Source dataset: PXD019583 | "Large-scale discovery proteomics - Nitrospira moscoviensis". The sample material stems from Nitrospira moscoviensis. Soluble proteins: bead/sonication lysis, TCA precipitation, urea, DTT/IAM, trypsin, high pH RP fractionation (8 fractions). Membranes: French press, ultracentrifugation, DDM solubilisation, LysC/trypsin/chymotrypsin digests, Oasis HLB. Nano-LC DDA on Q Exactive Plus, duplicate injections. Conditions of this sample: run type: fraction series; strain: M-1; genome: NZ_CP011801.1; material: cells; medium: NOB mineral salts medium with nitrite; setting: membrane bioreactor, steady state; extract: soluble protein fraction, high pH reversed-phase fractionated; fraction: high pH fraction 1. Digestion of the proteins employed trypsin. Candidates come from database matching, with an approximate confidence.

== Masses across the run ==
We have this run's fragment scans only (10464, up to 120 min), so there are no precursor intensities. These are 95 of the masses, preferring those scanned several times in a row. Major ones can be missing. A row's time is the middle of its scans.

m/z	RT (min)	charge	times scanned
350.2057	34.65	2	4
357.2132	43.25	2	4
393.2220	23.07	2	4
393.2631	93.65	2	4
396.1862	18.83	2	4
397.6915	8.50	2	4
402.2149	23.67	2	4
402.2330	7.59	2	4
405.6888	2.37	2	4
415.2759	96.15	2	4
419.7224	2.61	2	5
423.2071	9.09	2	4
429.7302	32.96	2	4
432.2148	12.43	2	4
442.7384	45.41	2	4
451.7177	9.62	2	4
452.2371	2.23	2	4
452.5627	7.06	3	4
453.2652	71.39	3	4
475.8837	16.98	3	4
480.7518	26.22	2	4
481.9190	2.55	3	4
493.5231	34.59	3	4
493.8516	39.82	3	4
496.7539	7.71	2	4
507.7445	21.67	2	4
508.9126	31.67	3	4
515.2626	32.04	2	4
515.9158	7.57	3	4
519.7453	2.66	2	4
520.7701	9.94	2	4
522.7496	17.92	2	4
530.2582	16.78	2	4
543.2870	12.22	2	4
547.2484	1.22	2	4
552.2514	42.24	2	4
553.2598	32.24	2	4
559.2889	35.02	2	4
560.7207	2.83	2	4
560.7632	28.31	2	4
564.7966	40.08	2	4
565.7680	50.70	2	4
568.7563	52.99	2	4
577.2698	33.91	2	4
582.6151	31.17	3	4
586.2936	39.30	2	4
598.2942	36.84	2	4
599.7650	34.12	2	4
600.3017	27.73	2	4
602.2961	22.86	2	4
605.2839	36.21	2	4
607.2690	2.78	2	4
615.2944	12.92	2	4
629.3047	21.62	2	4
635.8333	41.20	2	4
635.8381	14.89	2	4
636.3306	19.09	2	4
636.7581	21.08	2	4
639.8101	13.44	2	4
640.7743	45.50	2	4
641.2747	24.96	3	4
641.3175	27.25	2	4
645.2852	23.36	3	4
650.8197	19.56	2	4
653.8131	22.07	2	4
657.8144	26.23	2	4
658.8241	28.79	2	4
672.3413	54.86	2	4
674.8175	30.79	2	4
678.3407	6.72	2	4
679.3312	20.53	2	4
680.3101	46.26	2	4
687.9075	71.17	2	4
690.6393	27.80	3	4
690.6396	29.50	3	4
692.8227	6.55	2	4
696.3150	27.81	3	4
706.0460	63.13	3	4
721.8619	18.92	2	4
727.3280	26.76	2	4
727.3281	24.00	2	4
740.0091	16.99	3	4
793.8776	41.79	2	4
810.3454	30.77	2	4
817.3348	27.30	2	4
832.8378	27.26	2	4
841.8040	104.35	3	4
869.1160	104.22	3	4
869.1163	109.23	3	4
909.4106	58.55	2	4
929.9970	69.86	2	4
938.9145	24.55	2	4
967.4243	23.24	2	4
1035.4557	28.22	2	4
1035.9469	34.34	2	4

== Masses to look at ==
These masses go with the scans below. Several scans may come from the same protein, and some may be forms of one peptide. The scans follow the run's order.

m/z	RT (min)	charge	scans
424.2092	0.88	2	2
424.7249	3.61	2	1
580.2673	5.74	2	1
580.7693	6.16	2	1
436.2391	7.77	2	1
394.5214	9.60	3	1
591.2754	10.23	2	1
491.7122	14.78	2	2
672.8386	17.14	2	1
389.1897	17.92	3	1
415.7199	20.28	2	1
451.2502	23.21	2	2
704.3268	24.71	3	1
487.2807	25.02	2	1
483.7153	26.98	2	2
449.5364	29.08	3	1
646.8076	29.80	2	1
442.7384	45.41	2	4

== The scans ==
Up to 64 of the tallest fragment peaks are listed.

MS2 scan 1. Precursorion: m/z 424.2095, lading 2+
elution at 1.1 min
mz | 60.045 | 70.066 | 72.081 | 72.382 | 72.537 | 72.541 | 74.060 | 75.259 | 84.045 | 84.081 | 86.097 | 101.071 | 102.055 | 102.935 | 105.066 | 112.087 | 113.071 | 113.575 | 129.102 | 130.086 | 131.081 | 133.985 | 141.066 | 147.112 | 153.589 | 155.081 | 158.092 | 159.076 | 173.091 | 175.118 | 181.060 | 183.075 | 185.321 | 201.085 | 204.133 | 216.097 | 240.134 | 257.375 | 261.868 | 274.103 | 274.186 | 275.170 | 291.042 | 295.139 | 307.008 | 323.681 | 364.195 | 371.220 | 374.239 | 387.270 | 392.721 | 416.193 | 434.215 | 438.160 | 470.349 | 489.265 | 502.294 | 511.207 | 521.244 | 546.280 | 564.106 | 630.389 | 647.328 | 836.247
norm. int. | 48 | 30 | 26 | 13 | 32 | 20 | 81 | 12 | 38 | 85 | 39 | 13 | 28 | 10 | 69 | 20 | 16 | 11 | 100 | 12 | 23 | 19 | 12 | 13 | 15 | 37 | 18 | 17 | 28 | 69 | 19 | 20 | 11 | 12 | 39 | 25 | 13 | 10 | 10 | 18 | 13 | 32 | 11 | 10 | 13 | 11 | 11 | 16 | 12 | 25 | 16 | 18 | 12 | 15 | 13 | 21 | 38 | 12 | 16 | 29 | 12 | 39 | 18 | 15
Annotated peaks: {"y1": 147.112, "y2": 204.133, "y3": 275.170, "y4": 374.239, "y5": 489.265, "y6": 546.280, "y7": 647.328, "b2": 201.085, "y1-18": 129.102, "y1-17": 130.086, "b2-18": 183.075, "a1": 102.055, "a2": 173.091, "V immonium": 72.081, "T immonium": 74.060, "E-18 immonium": 84.045, "K-17 immonium": 84.081}
Candidates:
1) EATGDVAGK (confidence 0.99)
From: UDP-glucose 6-dehydrogenase (udg, A0A0K2GIT0)

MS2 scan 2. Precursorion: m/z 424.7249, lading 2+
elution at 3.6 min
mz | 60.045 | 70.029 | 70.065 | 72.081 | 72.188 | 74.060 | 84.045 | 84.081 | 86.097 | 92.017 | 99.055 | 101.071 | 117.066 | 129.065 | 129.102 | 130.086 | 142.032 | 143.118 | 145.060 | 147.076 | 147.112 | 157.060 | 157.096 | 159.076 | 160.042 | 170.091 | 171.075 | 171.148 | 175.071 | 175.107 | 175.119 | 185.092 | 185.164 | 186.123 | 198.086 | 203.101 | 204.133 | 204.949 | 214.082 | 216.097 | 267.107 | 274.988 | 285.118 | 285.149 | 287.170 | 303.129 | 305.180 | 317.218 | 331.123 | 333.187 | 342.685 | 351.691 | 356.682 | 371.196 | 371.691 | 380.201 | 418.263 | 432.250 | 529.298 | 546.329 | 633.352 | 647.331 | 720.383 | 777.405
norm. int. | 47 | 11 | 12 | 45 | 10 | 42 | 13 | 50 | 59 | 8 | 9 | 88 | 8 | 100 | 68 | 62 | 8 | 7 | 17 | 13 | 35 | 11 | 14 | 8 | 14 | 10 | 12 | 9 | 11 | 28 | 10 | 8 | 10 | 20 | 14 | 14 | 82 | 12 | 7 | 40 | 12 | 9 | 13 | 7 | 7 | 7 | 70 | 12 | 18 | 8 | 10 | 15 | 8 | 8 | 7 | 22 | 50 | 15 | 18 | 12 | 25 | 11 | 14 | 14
Annotated peaks: {"y1": 147.112, "y2": 204.133, "y3": 305.180, "y4": 418.263, "y6": 633.352, "y7": 720.383, "y8": 777.405, "b2": 129.065, "b3": 216.097, "b4": 303.129, "y1-18": 129.102, "y1-17": 130.086, "y2-18": 186.123, "y3-18": 287.170, "y5-17": 529.298, "y7-18^2+": 351.691, "y8-18^2+": 380.201, "b3-18": 198.086, "b4-18": 285.118, "a2": 101.071, "int. GS-28": 117.066, "int. GS": 145.060, "int. SS-28": 147.076, "int. SS-18": 157.060, "int. TG": 159.076, "int. SS": 175.071, "S immonium": 60.045, "T immonium": 74.060, "Q-17 immonium": 84.045, "K-17 immonium": 84.081, "L/I immonium": 86.097}
Candidates:
1) AGSSQLTGK (confidence 0.99)
From: Outer membrane protein beta-barrel domain-containing protein (NITMOv2_4554, A0A0K2GJ06)

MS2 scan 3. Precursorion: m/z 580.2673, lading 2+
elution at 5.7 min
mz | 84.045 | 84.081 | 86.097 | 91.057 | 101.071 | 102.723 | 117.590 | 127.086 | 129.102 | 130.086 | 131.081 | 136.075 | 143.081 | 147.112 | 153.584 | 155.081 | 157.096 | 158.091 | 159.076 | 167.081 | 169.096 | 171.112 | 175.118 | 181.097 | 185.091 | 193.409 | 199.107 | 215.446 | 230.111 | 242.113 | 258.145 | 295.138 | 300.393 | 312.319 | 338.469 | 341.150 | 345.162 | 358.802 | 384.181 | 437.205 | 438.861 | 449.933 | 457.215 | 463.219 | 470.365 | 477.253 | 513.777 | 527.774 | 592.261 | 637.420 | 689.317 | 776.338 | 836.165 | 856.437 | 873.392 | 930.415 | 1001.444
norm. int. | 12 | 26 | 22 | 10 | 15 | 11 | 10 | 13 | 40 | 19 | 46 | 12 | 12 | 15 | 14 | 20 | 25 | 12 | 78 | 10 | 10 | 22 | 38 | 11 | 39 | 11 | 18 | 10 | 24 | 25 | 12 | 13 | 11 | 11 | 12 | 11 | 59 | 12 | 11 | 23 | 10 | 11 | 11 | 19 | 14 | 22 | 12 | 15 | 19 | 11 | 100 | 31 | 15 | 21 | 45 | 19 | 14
Annotated peaks: {"y1": 175.118, "y4": 463.219, "y5": 592.261, "y6": 689.317, "y6^2+": 345.162, "y7": 776.338, "y8": 873.392, "y8^2+": 437.205, "y9": 930.415, "y10": 1001.444, "b2": 159.076, "b3": 230.111, "b5": 384.181, "y1-17": 158.091, "a2": 131.081, "int. GP-28": 127.086, "int. AA": 143.081, "int. GP": 155.081, "int. PS-28": 157.096, "int. PS-18": 167.081, "int. PS": 185.091, "int. GPS": 242.113, "E-18 immonium": 84.045}
Candidates:
1) SAAGPSPESSNR (confidence 0.99)
From: DNA translocase FtsK 2 (ftsK, A0A0K2G7I9)

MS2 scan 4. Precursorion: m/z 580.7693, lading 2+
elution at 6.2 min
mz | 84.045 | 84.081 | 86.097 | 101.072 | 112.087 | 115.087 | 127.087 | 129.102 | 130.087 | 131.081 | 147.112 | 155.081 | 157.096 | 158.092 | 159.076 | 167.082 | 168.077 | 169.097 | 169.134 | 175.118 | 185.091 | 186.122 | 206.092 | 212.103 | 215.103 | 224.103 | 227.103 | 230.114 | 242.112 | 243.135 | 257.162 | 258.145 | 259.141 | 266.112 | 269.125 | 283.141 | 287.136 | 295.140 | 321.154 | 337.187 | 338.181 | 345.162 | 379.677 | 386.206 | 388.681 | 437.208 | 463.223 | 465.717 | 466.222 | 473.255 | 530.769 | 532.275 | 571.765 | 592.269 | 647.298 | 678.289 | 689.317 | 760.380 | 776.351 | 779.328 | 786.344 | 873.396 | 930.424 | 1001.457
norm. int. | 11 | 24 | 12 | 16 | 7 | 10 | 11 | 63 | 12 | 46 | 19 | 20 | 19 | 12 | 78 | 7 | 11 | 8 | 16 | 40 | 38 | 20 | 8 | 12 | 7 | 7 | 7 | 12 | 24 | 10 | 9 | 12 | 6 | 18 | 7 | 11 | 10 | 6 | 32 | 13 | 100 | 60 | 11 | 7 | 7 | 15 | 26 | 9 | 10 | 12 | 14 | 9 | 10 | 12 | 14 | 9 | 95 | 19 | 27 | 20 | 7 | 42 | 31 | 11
Annotated peaks: {"y1": 175.118, "y4": 463.223, "y5": 592.269, "y6": 689.317, "y6^2+": 345.162, "y7": 776.351, "y7^2+": 388.681, "y8": 873.396, "y8^2+": 437.208, "y9": 930.424, "y9^2+": 465.717, "y10": 1001.457, "b2": 159.076, "b3": 230.114, "b4": 287.136, "y1-17": 158.092, "y7-18^2+": 379.677, "b3-18": 212.103, "b4-18": 269.125, "a2": 131.081, "a4": 259.141, "precursor-17^2+": 571.765, "int. GP-28": 127.087, "int. GP": 155.081, "int. PS-28": 157.096, "int. PS-18": 167.082, "int. PS": 185.091, "int. GPS-18": 224.103, "int. PE": 227.103, "int. GPS": 242.112, "E-18 immonium": 84.045, "R-17 immonium": 112.087, "y9^2+ 13C": 466.222}
Candidates:
1) SAAGPSPESSNR isolated at M+1 (confidence 0.99)
From: DNA translocase FtsK 2 (ftsK, A0A0K2G7I9)

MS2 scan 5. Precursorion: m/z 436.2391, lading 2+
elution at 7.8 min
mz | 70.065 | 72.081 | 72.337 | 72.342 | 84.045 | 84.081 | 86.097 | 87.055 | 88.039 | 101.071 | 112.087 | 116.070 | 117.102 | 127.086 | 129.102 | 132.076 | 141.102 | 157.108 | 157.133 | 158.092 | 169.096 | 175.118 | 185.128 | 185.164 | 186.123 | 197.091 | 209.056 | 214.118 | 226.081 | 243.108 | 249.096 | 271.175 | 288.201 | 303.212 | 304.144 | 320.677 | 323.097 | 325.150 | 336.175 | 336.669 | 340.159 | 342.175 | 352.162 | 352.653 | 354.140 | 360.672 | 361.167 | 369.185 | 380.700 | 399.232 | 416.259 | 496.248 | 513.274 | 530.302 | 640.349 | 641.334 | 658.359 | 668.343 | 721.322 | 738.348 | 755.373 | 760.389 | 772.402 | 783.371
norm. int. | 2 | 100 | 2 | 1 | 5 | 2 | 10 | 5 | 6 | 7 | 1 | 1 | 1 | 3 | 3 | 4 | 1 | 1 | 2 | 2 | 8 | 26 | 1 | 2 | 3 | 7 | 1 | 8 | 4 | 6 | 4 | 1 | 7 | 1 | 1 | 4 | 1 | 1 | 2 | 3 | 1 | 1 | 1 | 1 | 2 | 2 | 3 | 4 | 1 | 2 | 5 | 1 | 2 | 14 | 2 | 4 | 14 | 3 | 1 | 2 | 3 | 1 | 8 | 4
Annotated peaks: {"y1": 175.118, "y2": 288.201, "y3": 416.259, "y4": 530.302, "y5": 658.359, "y6": 772.402, "b2": 214.118, "b3": 342.175, "y1-18": 157.108, "y1-17": 158.092, "y2-17": 271.175, "y3-17": 399.232, "y4-17": 513.274, "y5-17": 641.334, "y6-17": 755.373, "b2-17": 197.091, "b3-17": 325.150, "a2": 186.123, "int. NQ": 243.108, "V immonium": 72.081, "Q-17 immonium": 84.045, "L/I immonium": 86.097, "N immonium": 87.055, "Q immonium": 101.071, "R-17 immonium": 112.087}
Candidates:
1) VNQNQLR (confidence 0.99)
From: UDP-glucose 6-dehydrogenase (udg, A0A0K2GIT0)

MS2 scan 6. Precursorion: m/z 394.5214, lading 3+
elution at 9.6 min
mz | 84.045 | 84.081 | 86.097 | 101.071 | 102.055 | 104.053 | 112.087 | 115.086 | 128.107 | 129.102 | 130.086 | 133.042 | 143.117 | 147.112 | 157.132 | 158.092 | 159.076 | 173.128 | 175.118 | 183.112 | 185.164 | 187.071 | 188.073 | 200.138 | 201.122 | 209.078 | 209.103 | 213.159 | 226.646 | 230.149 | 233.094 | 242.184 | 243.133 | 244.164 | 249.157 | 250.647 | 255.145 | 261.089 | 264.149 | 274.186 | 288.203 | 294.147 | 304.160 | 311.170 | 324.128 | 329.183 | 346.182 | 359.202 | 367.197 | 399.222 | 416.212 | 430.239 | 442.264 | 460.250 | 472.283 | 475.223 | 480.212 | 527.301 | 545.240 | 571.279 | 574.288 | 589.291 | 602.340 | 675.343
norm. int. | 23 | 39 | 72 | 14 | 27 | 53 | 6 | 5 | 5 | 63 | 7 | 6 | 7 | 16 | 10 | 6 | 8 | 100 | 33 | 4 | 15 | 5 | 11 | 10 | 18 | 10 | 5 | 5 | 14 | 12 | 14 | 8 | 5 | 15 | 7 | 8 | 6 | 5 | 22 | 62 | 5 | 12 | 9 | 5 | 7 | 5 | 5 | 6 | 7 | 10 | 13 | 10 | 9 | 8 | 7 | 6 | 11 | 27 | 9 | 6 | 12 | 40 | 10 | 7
Annotated peaks: {"y1": 147.112, "y2": 294.147, "y4": 480.212, "b2": 200.138, "b3": 329.183, "b4": 442.264, "y1-18": 129.102, "y1-17": 130.086, "y2-64": 230.149, "y4-64": 416.212, "b2-17": 183.112, "b3-18": 311.170, "E-18 immonium": 84.045, "K-17 immonium": 84.081, "L/I immonium": 86.097, "E immonium": 102.055, "M immonium": 104.053}
Candidates:
1) AKELMEGEM[+15.9949]K (confidence 0.98)
From: Nucleoid-associated protein NITMOv2_0205 (ybaB, A0A0K2G6T8)

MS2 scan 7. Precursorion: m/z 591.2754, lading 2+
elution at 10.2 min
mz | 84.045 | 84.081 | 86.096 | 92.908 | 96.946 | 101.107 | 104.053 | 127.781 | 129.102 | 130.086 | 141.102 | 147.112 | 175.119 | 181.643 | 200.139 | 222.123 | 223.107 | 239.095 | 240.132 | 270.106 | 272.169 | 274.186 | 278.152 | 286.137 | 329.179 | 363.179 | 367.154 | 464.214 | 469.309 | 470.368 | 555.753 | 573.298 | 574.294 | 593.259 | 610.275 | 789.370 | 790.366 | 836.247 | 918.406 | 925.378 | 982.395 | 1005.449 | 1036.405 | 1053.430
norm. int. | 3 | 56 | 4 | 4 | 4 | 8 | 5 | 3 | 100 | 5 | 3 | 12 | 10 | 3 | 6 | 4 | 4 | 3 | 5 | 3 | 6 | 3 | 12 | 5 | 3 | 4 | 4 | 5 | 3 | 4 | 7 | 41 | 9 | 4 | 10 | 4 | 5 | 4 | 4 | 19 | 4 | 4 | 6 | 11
The same neutral mass as scan 6, in a different charge state. A modification may sit on another residue here, which would move the fragments between the two sites. Shared peaks include that scan's b2, b3 and y1.
Annotated peaks: {"y1": 147.112, "y2": 278.152, "y4": 464.214, "y5": 593.259, "y9^2+": 555.753, "b2": 200.139, "b3": 329.179, "y1-18": 129.102, "y1-17": 130.086, "E-18 immonium": 84.045, "K-17 immonium": 84.081, "L/I immonium": 86.096, "K immonium": 101.107, "M immonium": 104.053}
Candidates:
1) AKELM[+15.9949]EGEMK (confidence 0.90)
From: Nucleoid-associated protein NITMOv2_0205 (ybaB, A0A0K2G6T8)

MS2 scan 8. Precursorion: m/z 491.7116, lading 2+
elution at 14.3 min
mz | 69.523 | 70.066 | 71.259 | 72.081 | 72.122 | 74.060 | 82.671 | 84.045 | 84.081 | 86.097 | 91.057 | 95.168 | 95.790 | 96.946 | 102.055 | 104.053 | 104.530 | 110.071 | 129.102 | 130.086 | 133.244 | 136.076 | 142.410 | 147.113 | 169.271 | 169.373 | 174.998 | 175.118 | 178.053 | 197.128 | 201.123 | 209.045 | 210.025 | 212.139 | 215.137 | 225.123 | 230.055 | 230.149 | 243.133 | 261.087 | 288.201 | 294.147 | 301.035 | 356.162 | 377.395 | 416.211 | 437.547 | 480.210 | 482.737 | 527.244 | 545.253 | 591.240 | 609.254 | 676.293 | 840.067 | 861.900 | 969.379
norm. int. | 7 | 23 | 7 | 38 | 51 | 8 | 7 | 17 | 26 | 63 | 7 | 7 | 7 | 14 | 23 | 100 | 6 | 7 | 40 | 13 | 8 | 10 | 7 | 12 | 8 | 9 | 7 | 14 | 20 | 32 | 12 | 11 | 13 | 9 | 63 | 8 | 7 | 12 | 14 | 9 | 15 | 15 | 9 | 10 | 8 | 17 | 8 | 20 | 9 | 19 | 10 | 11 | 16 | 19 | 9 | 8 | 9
Compared with scan 6, the neutral mass is about 199.13 Da lighter. The peaks in common include that scan's y1, y2 and y4. Shifted by that mass: scan 6's b4 to 243.133 (b2 here).
Annotated peaks: {"y1": 147.113, "y2": 294.147, "y4": 480.210, "y5": 609.254, "b2": 243.133, "y1-18": 129.102, "y1-17": 130.086, "y2-64": 230.149, "y4-64": 416.211, "y5-64": 545.253, "y5-18": 591.240, "y6-64": 676.293, "b2-18": 225.123, "b3-18": 356.162, "a1": 102.055, "a2": 215.137, "E-18 immonium": 84.045, "K-17 immonium": 84.081, "L/I immonium": 86.097, "M immonium": 104.053}
Candidates:
1) ELMEGEM[+15.9949]K (confidence 0.99)
From: Nucleoid-associated protein NITMOv2_0205 (ybaB, A0A0K2G6T8)

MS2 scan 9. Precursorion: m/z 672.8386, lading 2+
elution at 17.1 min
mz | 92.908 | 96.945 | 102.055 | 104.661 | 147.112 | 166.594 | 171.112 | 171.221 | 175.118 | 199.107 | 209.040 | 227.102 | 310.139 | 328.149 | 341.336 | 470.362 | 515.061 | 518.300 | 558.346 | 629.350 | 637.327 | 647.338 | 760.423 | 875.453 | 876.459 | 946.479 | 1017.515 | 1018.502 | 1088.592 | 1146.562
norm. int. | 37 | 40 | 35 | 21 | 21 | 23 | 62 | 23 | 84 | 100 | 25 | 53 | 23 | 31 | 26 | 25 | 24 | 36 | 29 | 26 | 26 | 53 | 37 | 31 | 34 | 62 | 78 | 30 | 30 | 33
Annotated peaks: {"y1": 175.118, "y4": 518.300, "y5": 647.338, "y6": 760.423, "y7": 875.453, "y8": 946.479, "y9": 1017.515, "y10": 1146.562, "b2": 199.107, "b3": 328.149, "b3-18": 310.139, "a2": 171.112, "int. PE": 227.102, "E immonium": 102.055, "y7 13C": 876.459}
Candidates:
1) TPEAADIEQSKR (confidence 0.99)
From: Putative Trehalose-phosphatase (NITMOv2_2495, A0A0K2GD95)

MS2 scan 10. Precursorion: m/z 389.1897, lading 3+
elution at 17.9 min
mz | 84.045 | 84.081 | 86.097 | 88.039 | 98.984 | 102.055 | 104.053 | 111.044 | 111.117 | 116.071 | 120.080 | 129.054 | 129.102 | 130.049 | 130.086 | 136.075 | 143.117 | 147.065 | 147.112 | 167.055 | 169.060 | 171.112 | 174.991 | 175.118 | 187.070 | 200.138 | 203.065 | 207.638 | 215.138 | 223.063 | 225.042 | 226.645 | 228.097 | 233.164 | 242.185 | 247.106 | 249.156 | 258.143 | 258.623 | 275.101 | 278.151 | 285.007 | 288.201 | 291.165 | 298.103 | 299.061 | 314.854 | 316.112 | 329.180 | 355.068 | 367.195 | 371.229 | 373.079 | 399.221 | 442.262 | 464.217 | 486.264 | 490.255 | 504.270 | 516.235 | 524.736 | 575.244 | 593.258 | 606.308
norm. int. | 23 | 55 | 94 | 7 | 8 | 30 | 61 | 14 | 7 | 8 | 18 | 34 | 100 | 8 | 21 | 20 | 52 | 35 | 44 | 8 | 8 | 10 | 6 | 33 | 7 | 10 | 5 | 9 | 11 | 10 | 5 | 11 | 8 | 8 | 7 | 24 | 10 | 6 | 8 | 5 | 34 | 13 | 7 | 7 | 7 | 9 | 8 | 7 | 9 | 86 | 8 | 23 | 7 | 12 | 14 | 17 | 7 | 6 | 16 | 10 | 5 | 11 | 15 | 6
Relative to scan 7, the neutral mass is about 15.99 Da lighter. Recurring here: scan 7's b2, b3, y1, y2, y4 and y5.
Annotated peaks: {"y1": 147.112, "y2": 278.151, "y4": 464.217, "y5": 593.258, "b2": 200.138, "b3": 329.180, "b4": 442.262, "y1-18": 129.102, "y1-17": 130.086, "y5-18": 575.244, "int. EGE-18": 298.103, "int. EGE": 316.112, "int. KEL": 371.229, "E-18 immonium": 84.045, "K-17 immonium": 84.081, "L/I immonium": 86.097, "E immonium": 102.055, "M immonium": 104.053}
Candidates:
1) AKELMEGEMK (confidence 0.99)
From: Nucleoid-associated protein NITMOv2_0205 (ybaB, A0A0K2G6T8)

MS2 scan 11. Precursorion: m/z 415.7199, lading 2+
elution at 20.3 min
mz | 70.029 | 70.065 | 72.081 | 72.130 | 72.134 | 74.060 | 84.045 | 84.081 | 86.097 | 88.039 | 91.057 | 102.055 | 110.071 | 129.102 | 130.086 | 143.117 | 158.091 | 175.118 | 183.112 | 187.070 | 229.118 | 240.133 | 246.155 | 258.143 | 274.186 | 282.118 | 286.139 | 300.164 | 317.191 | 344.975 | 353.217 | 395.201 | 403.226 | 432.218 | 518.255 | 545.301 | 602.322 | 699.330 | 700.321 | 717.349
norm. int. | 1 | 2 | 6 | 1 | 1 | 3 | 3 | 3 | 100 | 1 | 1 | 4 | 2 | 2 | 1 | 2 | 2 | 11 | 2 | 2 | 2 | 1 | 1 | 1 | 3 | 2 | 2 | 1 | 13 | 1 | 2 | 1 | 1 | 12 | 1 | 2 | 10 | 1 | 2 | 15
Annotated peaks: {"y1": 175.118, "y2": 246.155, "y3": 317.191, "y4": 432.218, "y5": 545.301, "y6": 602.322, "y7": 717.349, "b2": 229.118, "b3": 286.139, "y1-17": 158.091, "y3-17": 300.164, "y7-17": 700.321, "a3": 258.143, "int. DA": 187.070, "L/I immonium": 86.097, "D immonium": 88.039}
Candidates:
1) LN[+0.9840]GIDAAR (confidence 0.99)
From: Response regulator, LuxR family (NITMOv2_4038, A0A0K2GIJ7)

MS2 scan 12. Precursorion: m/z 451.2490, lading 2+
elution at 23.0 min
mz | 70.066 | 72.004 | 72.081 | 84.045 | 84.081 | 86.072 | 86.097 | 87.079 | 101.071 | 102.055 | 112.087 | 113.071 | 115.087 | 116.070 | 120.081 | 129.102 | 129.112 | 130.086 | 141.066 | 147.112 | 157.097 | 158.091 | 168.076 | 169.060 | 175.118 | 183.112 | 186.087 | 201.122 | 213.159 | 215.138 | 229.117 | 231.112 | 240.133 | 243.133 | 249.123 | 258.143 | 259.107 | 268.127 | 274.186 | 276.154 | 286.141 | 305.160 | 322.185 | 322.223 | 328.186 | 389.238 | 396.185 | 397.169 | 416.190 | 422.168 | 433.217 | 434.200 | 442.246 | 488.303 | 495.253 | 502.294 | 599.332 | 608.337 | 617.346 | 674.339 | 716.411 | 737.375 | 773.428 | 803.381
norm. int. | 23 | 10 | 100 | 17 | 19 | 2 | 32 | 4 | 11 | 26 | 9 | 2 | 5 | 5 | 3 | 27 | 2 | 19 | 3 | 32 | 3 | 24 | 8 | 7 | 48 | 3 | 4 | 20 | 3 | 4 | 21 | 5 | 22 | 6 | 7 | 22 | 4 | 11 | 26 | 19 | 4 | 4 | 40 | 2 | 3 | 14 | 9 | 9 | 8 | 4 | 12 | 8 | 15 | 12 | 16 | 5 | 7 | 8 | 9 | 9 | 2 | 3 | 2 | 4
Annotated peaks: {"y1": 147.112, "y2": 276.154, "y3": 389.238, "y4": 488.303, "y5": 617.346, "y6": 716.411, "y7": 773.428, "b2": 186.087, "y1-18": 129.102, "y1-17": 130.086, "y2-18": 258.143, "y5-18": 599.332, "b2-18": 168.076, "b2-17": 169.060, "b3-17": 268.127, "b4-18": 396.185, "b4-17": 397.169, "b5-18": 495.253, "b6-18": 608.337, "b7-18": 737.375, "a1": 101.071, "a2": 158.091, "precursor-18^2+": 442.246, "int. GV": 157.097, "int. VE-28": 201.122, "int. VL": 213.159, "int. LE-28": 215.138, "int. VE": 229.117, "int. LE": 243.133, "int. VEV": 328.186, "V immonium": 72.081, "E-18 immonium": 84.045, "K-17 immonium": 84.081, "L/I immonium": 86.097, "E immonium": 102.055}
Candidates:
1) QGVEVLEK (confidence 0.99)
From: D-3-phosphoglycerate dehydrogenase (serA, A0A0K2GHQ9)

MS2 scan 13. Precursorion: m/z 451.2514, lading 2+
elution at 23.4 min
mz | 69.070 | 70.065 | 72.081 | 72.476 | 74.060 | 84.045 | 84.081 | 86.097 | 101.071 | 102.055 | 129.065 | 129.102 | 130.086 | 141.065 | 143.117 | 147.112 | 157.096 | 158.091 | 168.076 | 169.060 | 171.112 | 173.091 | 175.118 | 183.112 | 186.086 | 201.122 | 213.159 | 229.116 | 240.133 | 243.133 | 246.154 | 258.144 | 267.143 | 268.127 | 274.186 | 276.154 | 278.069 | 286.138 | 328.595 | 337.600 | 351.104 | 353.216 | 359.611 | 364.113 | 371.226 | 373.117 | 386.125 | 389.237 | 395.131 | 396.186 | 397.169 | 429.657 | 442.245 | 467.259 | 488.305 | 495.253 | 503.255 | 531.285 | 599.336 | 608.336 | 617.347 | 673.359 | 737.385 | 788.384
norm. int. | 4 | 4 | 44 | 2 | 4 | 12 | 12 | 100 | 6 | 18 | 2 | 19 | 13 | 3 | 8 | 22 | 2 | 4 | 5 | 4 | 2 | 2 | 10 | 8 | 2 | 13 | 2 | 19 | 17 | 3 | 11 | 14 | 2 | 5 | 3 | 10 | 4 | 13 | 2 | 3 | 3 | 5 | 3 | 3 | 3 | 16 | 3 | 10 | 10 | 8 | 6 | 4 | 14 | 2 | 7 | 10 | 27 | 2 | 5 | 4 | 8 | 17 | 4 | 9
The same precursor as scan 12 and at about the same time. Recurring here: scan 12's b2, y1, y2, y3, y4 and y5.
Annotated peaks: {"y1": 147.112, "y2": 276.154, "y3": 389.237, "y4": 488.305, "y5": 617.347, "b2": 186.086, "y1-18": 129.102, "y1-17": 130.086, "y2-18": 258.144, "y3-18": 371.226, "y5-18": 599.336, "b2-18": 168.076, "b2-17": 169.060, "b3-18": 267.143, "b3-17": 268.127, "b4-18": 396.186, "b4-17": 397.169, "b5-18": 495.253, "b6-18": 608.336, "b7-18": 737.385, "a1": 101.071, "a2": 158.091, "precursor-18^2+": 442.245, "int. GV": 157.096, "int. VL": 213.159, "int. LE": 243.133, "V immonium": 72.081, "E-18 immonium": 84.045, "K-17 immonium": 84.081, "L/I immonium": 86.097, "E immonium": 102.055}
Candidates:
1) QGVEVLEK (confidence 0.99)
From: D-3-phosphoglycerate dehydrogenase (serA, A0A0K2GHQ9)
Likely interfering peptide: IDGIGAEAR (2+, m/z 451.24): y1 175.118, b2 229.116, y2 246.154, b3 286.138, y5 503.255, y7 673.359, y8 788.384

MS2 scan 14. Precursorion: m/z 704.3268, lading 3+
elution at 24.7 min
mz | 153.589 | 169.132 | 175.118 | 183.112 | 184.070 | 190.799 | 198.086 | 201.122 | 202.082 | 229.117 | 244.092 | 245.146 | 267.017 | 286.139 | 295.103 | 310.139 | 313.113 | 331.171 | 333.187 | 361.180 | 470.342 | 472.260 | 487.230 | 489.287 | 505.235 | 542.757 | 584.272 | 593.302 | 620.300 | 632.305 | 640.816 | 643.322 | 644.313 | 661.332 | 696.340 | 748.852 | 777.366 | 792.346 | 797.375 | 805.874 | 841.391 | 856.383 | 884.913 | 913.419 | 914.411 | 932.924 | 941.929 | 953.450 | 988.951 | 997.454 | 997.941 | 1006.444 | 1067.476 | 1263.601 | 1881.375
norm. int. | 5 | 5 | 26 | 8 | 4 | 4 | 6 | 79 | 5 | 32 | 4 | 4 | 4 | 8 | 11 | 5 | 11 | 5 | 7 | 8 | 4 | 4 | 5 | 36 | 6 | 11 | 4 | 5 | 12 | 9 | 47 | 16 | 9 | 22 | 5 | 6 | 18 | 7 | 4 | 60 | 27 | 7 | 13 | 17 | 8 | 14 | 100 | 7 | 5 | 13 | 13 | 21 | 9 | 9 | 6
Annotated peaks: {"y1": 175.118, "y4": 489.287, "y4^2+": 245.146, "y6": 661.332, "y6^2+": 331.171, "y11^2+": 542.757, "y13^2+": 640.816, "y15^2+": 748.852, "y16^2+": 777.366, "y17^2+": 805.874, "y18^2+": 841.391, "y19^2+": 884.913, "y20^2+": 913.419, "y21^2+": 941.929, "y22^2+": 1006.444, "b2": 229.117, "b3": 286.139, "y4-17": 472.260, "y6-18": 643.322, "y6-17": 644.313, "y8-17": 856.383, "y10-18^2+": 505.235, "y11-17": 1067.476, "y13-17": 1263.601, "y13-17^2+": 632.305, "y21-18^2+": 932.924, "y22-18^2+": 997.454, "y22-17^2+": 997.941, "a2": 201.122, "int. GGS-18": 184.070, "int. GGS": 202.082, "int. EGG": 244.092, "int. PPD": 310.139}
Candidates:
1) VEGGSAGGSEPVGGPPDGDGTRR (confidence 0.99)
From: RRM domain-containing protein (NITMOv2_3975, A0A0K2GHL5)

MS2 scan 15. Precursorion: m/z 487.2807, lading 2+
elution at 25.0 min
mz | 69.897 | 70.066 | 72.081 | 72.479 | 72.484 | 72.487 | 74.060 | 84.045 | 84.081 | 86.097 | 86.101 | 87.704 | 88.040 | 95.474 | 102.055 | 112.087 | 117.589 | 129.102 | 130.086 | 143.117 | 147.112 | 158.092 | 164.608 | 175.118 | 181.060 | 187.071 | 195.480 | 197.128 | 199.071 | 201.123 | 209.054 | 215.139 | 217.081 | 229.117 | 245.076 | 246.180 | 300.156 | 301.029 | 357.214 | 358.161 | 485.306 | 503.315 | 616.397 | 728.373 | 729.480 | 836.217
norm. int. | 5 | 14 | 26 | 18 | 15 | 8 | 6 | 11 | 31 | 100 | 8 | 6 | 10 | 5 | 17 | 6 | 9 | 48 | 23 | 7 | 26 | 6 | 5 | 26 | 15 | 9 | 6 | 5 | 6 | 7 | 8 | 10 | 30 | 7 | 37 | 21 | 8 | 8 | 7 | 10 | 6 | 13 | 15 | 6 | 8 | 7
Annotated peaks: {"y1": 147.112, "y2": 246.180, "y4": 503.315, "y5": 616.397, "y6": 729.480, "b2": 245.076, "b3": 358.161, "b6": 728.373, "y1-18": 129.102, "y1-17": 130.086, "y3-18": 357.214, "y4-18": 485.306, "a1": 88.040, "a2": 217.081, "int. EV-28": 201.123, "int. EV": 229.117, "V immonium": 72.081, "E-18 immonium": 84.045, "K-17 immonium": 84.081, "L/I immonium": 86.097, "E immonium": 102.055}
Candidates:
1) DELLKEVK (confidence 0.90)
From: D-3-phosphoglycerate dehydrogenase (serA, A0A0K2GHQ9)

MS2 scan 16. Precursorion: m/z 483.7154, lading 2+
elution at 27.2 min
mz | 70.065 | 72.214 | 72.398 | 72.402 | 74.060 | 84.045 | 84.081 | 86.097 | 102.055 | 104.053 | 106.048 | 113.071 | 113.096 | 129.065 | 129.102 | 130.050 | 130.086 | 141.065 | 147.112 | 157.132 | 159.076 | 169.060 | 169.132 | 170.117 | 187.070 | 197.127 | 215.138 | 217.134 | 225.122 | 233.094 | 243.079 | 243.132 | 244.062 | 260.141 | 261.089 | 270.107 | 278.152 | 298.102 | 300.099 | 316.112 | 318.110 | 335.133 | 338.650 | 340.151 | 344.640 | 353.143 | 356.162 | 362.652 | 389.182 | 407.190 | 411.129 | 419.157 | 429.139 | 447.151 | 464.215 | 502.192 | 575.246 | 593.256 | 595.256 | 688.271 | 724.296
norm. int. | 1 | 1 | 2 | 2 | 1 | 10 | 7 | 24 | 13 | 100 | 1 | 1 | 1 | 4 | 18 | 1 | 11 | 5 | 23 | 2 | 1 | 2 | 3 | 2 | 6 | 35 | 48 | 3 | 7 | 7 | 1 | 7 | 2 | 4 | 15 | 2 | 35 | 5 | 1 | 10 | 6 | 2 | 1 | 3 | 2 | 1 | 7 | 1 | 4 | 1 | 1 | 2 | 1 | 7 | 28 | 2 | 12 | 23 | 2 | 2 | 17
Against scan 8, the neutral mass is about 15.99 Da lighter. The peaks in common include that scan's b2 and y1. Moved by the same mass: scan 8's y2 to 278.152, y4 to 464.215, y5 to 593.256.
Annotated peaks: {"y1": 147.112, "y2": 278.152, "y3": 407.190, "y4": 464.215, "y5": 593.256, "y6": 724.296, "y6^2+": 362.652, "b2": 243.132, "y1-18": 129.102, "y1-17": 130.086, "y2-18": 260.141, "y3-18": 389.182, "y5-18": 575.246, "b2-18": 225.122, "b3-18": 356.162, "a1": 102.055, "a2": 215.138, "int. EG-28": 159.076, "int. EG-18": 169.060, "int. EG": 187.070, "int. ME-28": 233.094, "int. ME-18": 243.079, "int. ME": 261.089, "int. EGE-18": 298.102, "int. MEG-18": 300.099, "int. EGE": 316.112, "int. MEG": 318.110, "int. MEGE": 447.151, "E-18 immonium": 84.045, "K-17 immonium": 84.081, "L/I immonium": 86.097, "M immonium": 104.053}
Candidates:
1) ELMEGEMK (confidence 0.99)
From: Nucleoid-associated protein NITMOv2_0205 (ybaB, A0A0K2G6T8)

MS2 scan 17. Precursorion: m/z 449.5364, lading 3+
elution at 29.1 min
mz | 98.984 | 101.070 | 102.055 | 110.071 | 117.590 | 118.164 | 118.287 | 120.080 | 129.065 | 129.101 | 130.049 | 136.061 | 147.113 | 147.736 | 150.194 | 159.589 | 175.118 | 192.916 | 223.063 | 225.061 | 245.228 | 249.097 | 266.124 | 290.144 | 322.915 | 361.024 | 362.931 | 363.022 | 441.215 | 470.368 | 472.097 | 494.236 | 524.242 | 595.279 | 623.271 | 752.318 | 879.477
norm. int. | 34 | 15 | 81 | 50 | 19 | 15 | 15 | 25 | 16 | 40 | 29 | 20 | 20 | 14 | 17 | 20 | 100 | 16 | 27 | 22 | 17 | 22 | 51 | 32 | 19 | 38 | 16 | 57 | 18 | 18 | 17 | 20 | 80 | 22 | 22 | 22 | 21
Annotated peaks: {"y1": 175.118, "y2": 290.144, "y4": 524.242, "y5": 595.279, "b2": 266.124, "b4": 494.236, "b5": 623.271, "b6": 752.318, "b2-17": 249.097, "Q immonium": 101.070, "E immonium": 102.055, "H immonium": 110.071, "F immonium": 120.080}
Candidates:
1) HQLDEEASFDR (confidence 0.98)
From: Putative Cytochrome c (NITMOv2_0573, A0A0K2G829)

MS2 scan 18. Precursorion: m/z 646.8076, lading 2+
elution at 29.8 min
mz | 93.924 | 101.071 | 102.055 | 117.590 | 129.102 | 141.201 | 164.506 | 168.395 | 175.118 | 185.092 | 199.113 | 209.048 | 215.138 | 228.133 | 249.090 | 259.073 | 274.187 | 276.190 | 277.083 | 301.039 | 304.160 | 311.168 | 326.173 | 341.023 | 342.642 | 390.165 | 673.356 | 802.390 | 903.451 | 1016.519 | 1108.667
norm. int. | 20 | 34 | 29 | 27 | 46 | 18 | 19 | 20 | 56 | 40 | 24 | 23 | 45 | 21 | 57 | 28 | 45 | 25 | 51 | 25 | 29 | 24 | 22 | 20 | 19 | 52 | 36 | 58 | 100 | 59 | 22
Annotated peaks: {"y1": 175.118, "y2": 304.160, "y5": 673.356, "y6": 802.390, "y7": 903.451, "y8": 1016.519, "b2": 277.083, "b3": 390.165, "b2-18": 259.073, "a2": 249.090, "int. LT": 215.138, "Q immonium": 101.071, "E immonium": 102.055}
Candidates:
1) M[+15.9949]ELTEQQIER (confidence 0.99)
From: Molybdopterin-synthase adenylyltransferase (moeB, A0A0K2GDY5)

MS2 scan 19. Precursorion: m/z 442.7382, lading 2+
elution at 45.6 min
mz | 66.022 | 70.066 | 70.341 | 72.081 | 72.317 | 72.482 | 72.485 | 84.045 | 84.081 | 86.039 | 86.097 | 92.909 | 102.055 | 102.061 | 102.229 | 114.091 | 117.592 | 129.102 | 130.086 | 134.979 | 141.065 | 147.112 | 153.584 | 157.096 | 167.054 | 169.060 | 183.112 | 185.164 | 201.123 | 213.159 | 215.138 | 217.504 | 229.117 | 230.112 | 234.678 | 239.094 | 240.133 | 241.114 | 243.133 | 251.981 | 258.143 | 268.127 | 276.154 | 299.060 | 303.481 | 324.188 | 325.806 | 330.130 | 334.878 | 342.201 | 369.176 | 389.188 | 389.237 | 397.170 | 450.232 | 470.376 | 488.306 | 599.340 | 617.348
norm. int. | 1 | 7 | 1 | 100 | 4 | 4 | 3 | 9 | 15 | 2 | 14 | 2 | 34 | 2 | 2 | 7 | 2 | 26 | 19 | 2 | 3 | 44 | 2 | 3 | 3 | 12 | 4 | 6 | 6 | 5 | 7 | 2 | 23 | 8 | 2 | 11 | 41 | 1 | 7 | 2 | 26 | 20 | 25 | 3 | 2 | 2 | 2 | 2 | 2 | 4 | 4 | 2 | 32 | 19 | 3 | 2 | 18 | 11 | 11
Against scan 12, this peptide measures about 17.02 Da lighter. Shared peaks include that scan's y1, y2, y3, y4 and y5. Moved by the same mass: scan 12's b2 to 169.060.
Annotated peaks: {"y1": 147.112, "y2": 276.154, "y3": 389.237, "y4": 488.306, "y5": 617.348, "b2": 169.060, "b3": 268.127, "b4": 397.170, "y1-18": 129.102, "y1-17": 130.086, "y2-18": 258.143, "y5-18": 599.340, "a1": 84.045, "a2": 141.065, "a3": 240.133, "a4": 369.176, "int. GV": 157.096, "int. VL-28": 185.164, "int. VE-28": 201.123, "int. VL": 213.159, "int. LE-28": 215.138, "int. VE": 229.117, "int. LE": 243.133, "int. EVL-18": 324.188, "int. EVL": 342.201, "V immonium": 72.081, "K-17 immonium": 84.081, "L/I immonium": 86.097, "E immonium": 102.055}
Candidates:
1) [-17.0265]-QGVEVLEK (confidence 0.99)
From: D-3-phosphoglycerate dehydrogenase (serA, A0A0K2GHQ9)

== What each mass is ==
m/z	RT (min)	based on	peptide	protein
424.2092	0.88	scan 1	EATGDVAGK	udg
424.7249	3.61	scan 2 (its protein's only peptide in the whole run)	AGSSQLTGK	Outer membrane protein beta-barrel domain-containing protein (A0A0K2GJ06) (rests on one peptide)
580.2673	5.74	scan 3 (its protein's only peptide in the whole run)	SAAGPSPESSNR	ftsK (rests on one peptide)
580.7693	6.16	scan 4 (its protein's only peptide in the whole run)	SAAGPSPESSNR isolated at M+1	ftsK (rests on one peptide)
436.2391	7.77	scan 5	VNQNQLR	udg
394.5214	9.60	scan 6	AKELMEGEM[+15.9949]K	ybaB
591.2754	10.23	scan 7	AKELM[+15.9949]EGEMK	ybaB
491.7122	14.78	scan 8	ELMEGEM[+15.9949]K	ybaB
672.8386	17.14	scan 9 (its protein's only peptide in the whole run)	TPEAADIEQSKR	Putative Trehalose-phosphatase (A0A0K2GD95) (rests on one peptide)
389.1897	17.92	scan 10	AKELMEGEMK	ybaB
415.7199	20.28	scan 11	LN[+0.9840]GIDAAR	Response regulator, LuxR family (A0A0K2GIJ7)
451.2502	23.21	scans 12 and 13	QGVEVLEK	serA
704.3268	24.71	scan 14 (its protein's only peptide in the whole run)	VEGGSAGGSEPVGGPPDGDGTRR	RRM domain-containing protein (A0A0K2GHL5) (rests on one peptide)
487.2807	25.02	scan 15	DELLKEVK	serA
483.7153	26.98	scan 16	ELMEGEMK	ybaB
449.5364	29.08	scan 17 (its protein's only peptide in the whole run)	HQLDEEASFDR	Putative Cytochrome c (A0A0K2G829) (rests on one peptide)
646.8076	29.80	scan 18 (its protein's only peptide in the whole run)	M[+15.9949]ELTEQQIER	moeB (rests on one peptide)
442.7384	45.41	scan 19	[-17.0265]-QGVEVLEK	serA

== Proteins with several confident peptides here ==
- Scans 1 and 5: 2 peptides of UDP-glucose 6-dehydrogenase (udg, A0A0K2GIT0). These scans cover residues 291-297 and 305-313 of its 438 residues.
- Scans 6, 7, 8, 10 and 16: 2 peptides of Nucleoid-associated protein NITMOv2_0205 (ybaB, A0A0K2G6T8). These scans cover residues 86-95 of its 107 residues.
- Scans 12, 13, 15 and 19: 2 peptides of D-3-phosphoglycerate dehydrogenase (serA, A0A0K2GHQ9). These scans cover residues 16-23 and 37-44 of its 531 residues.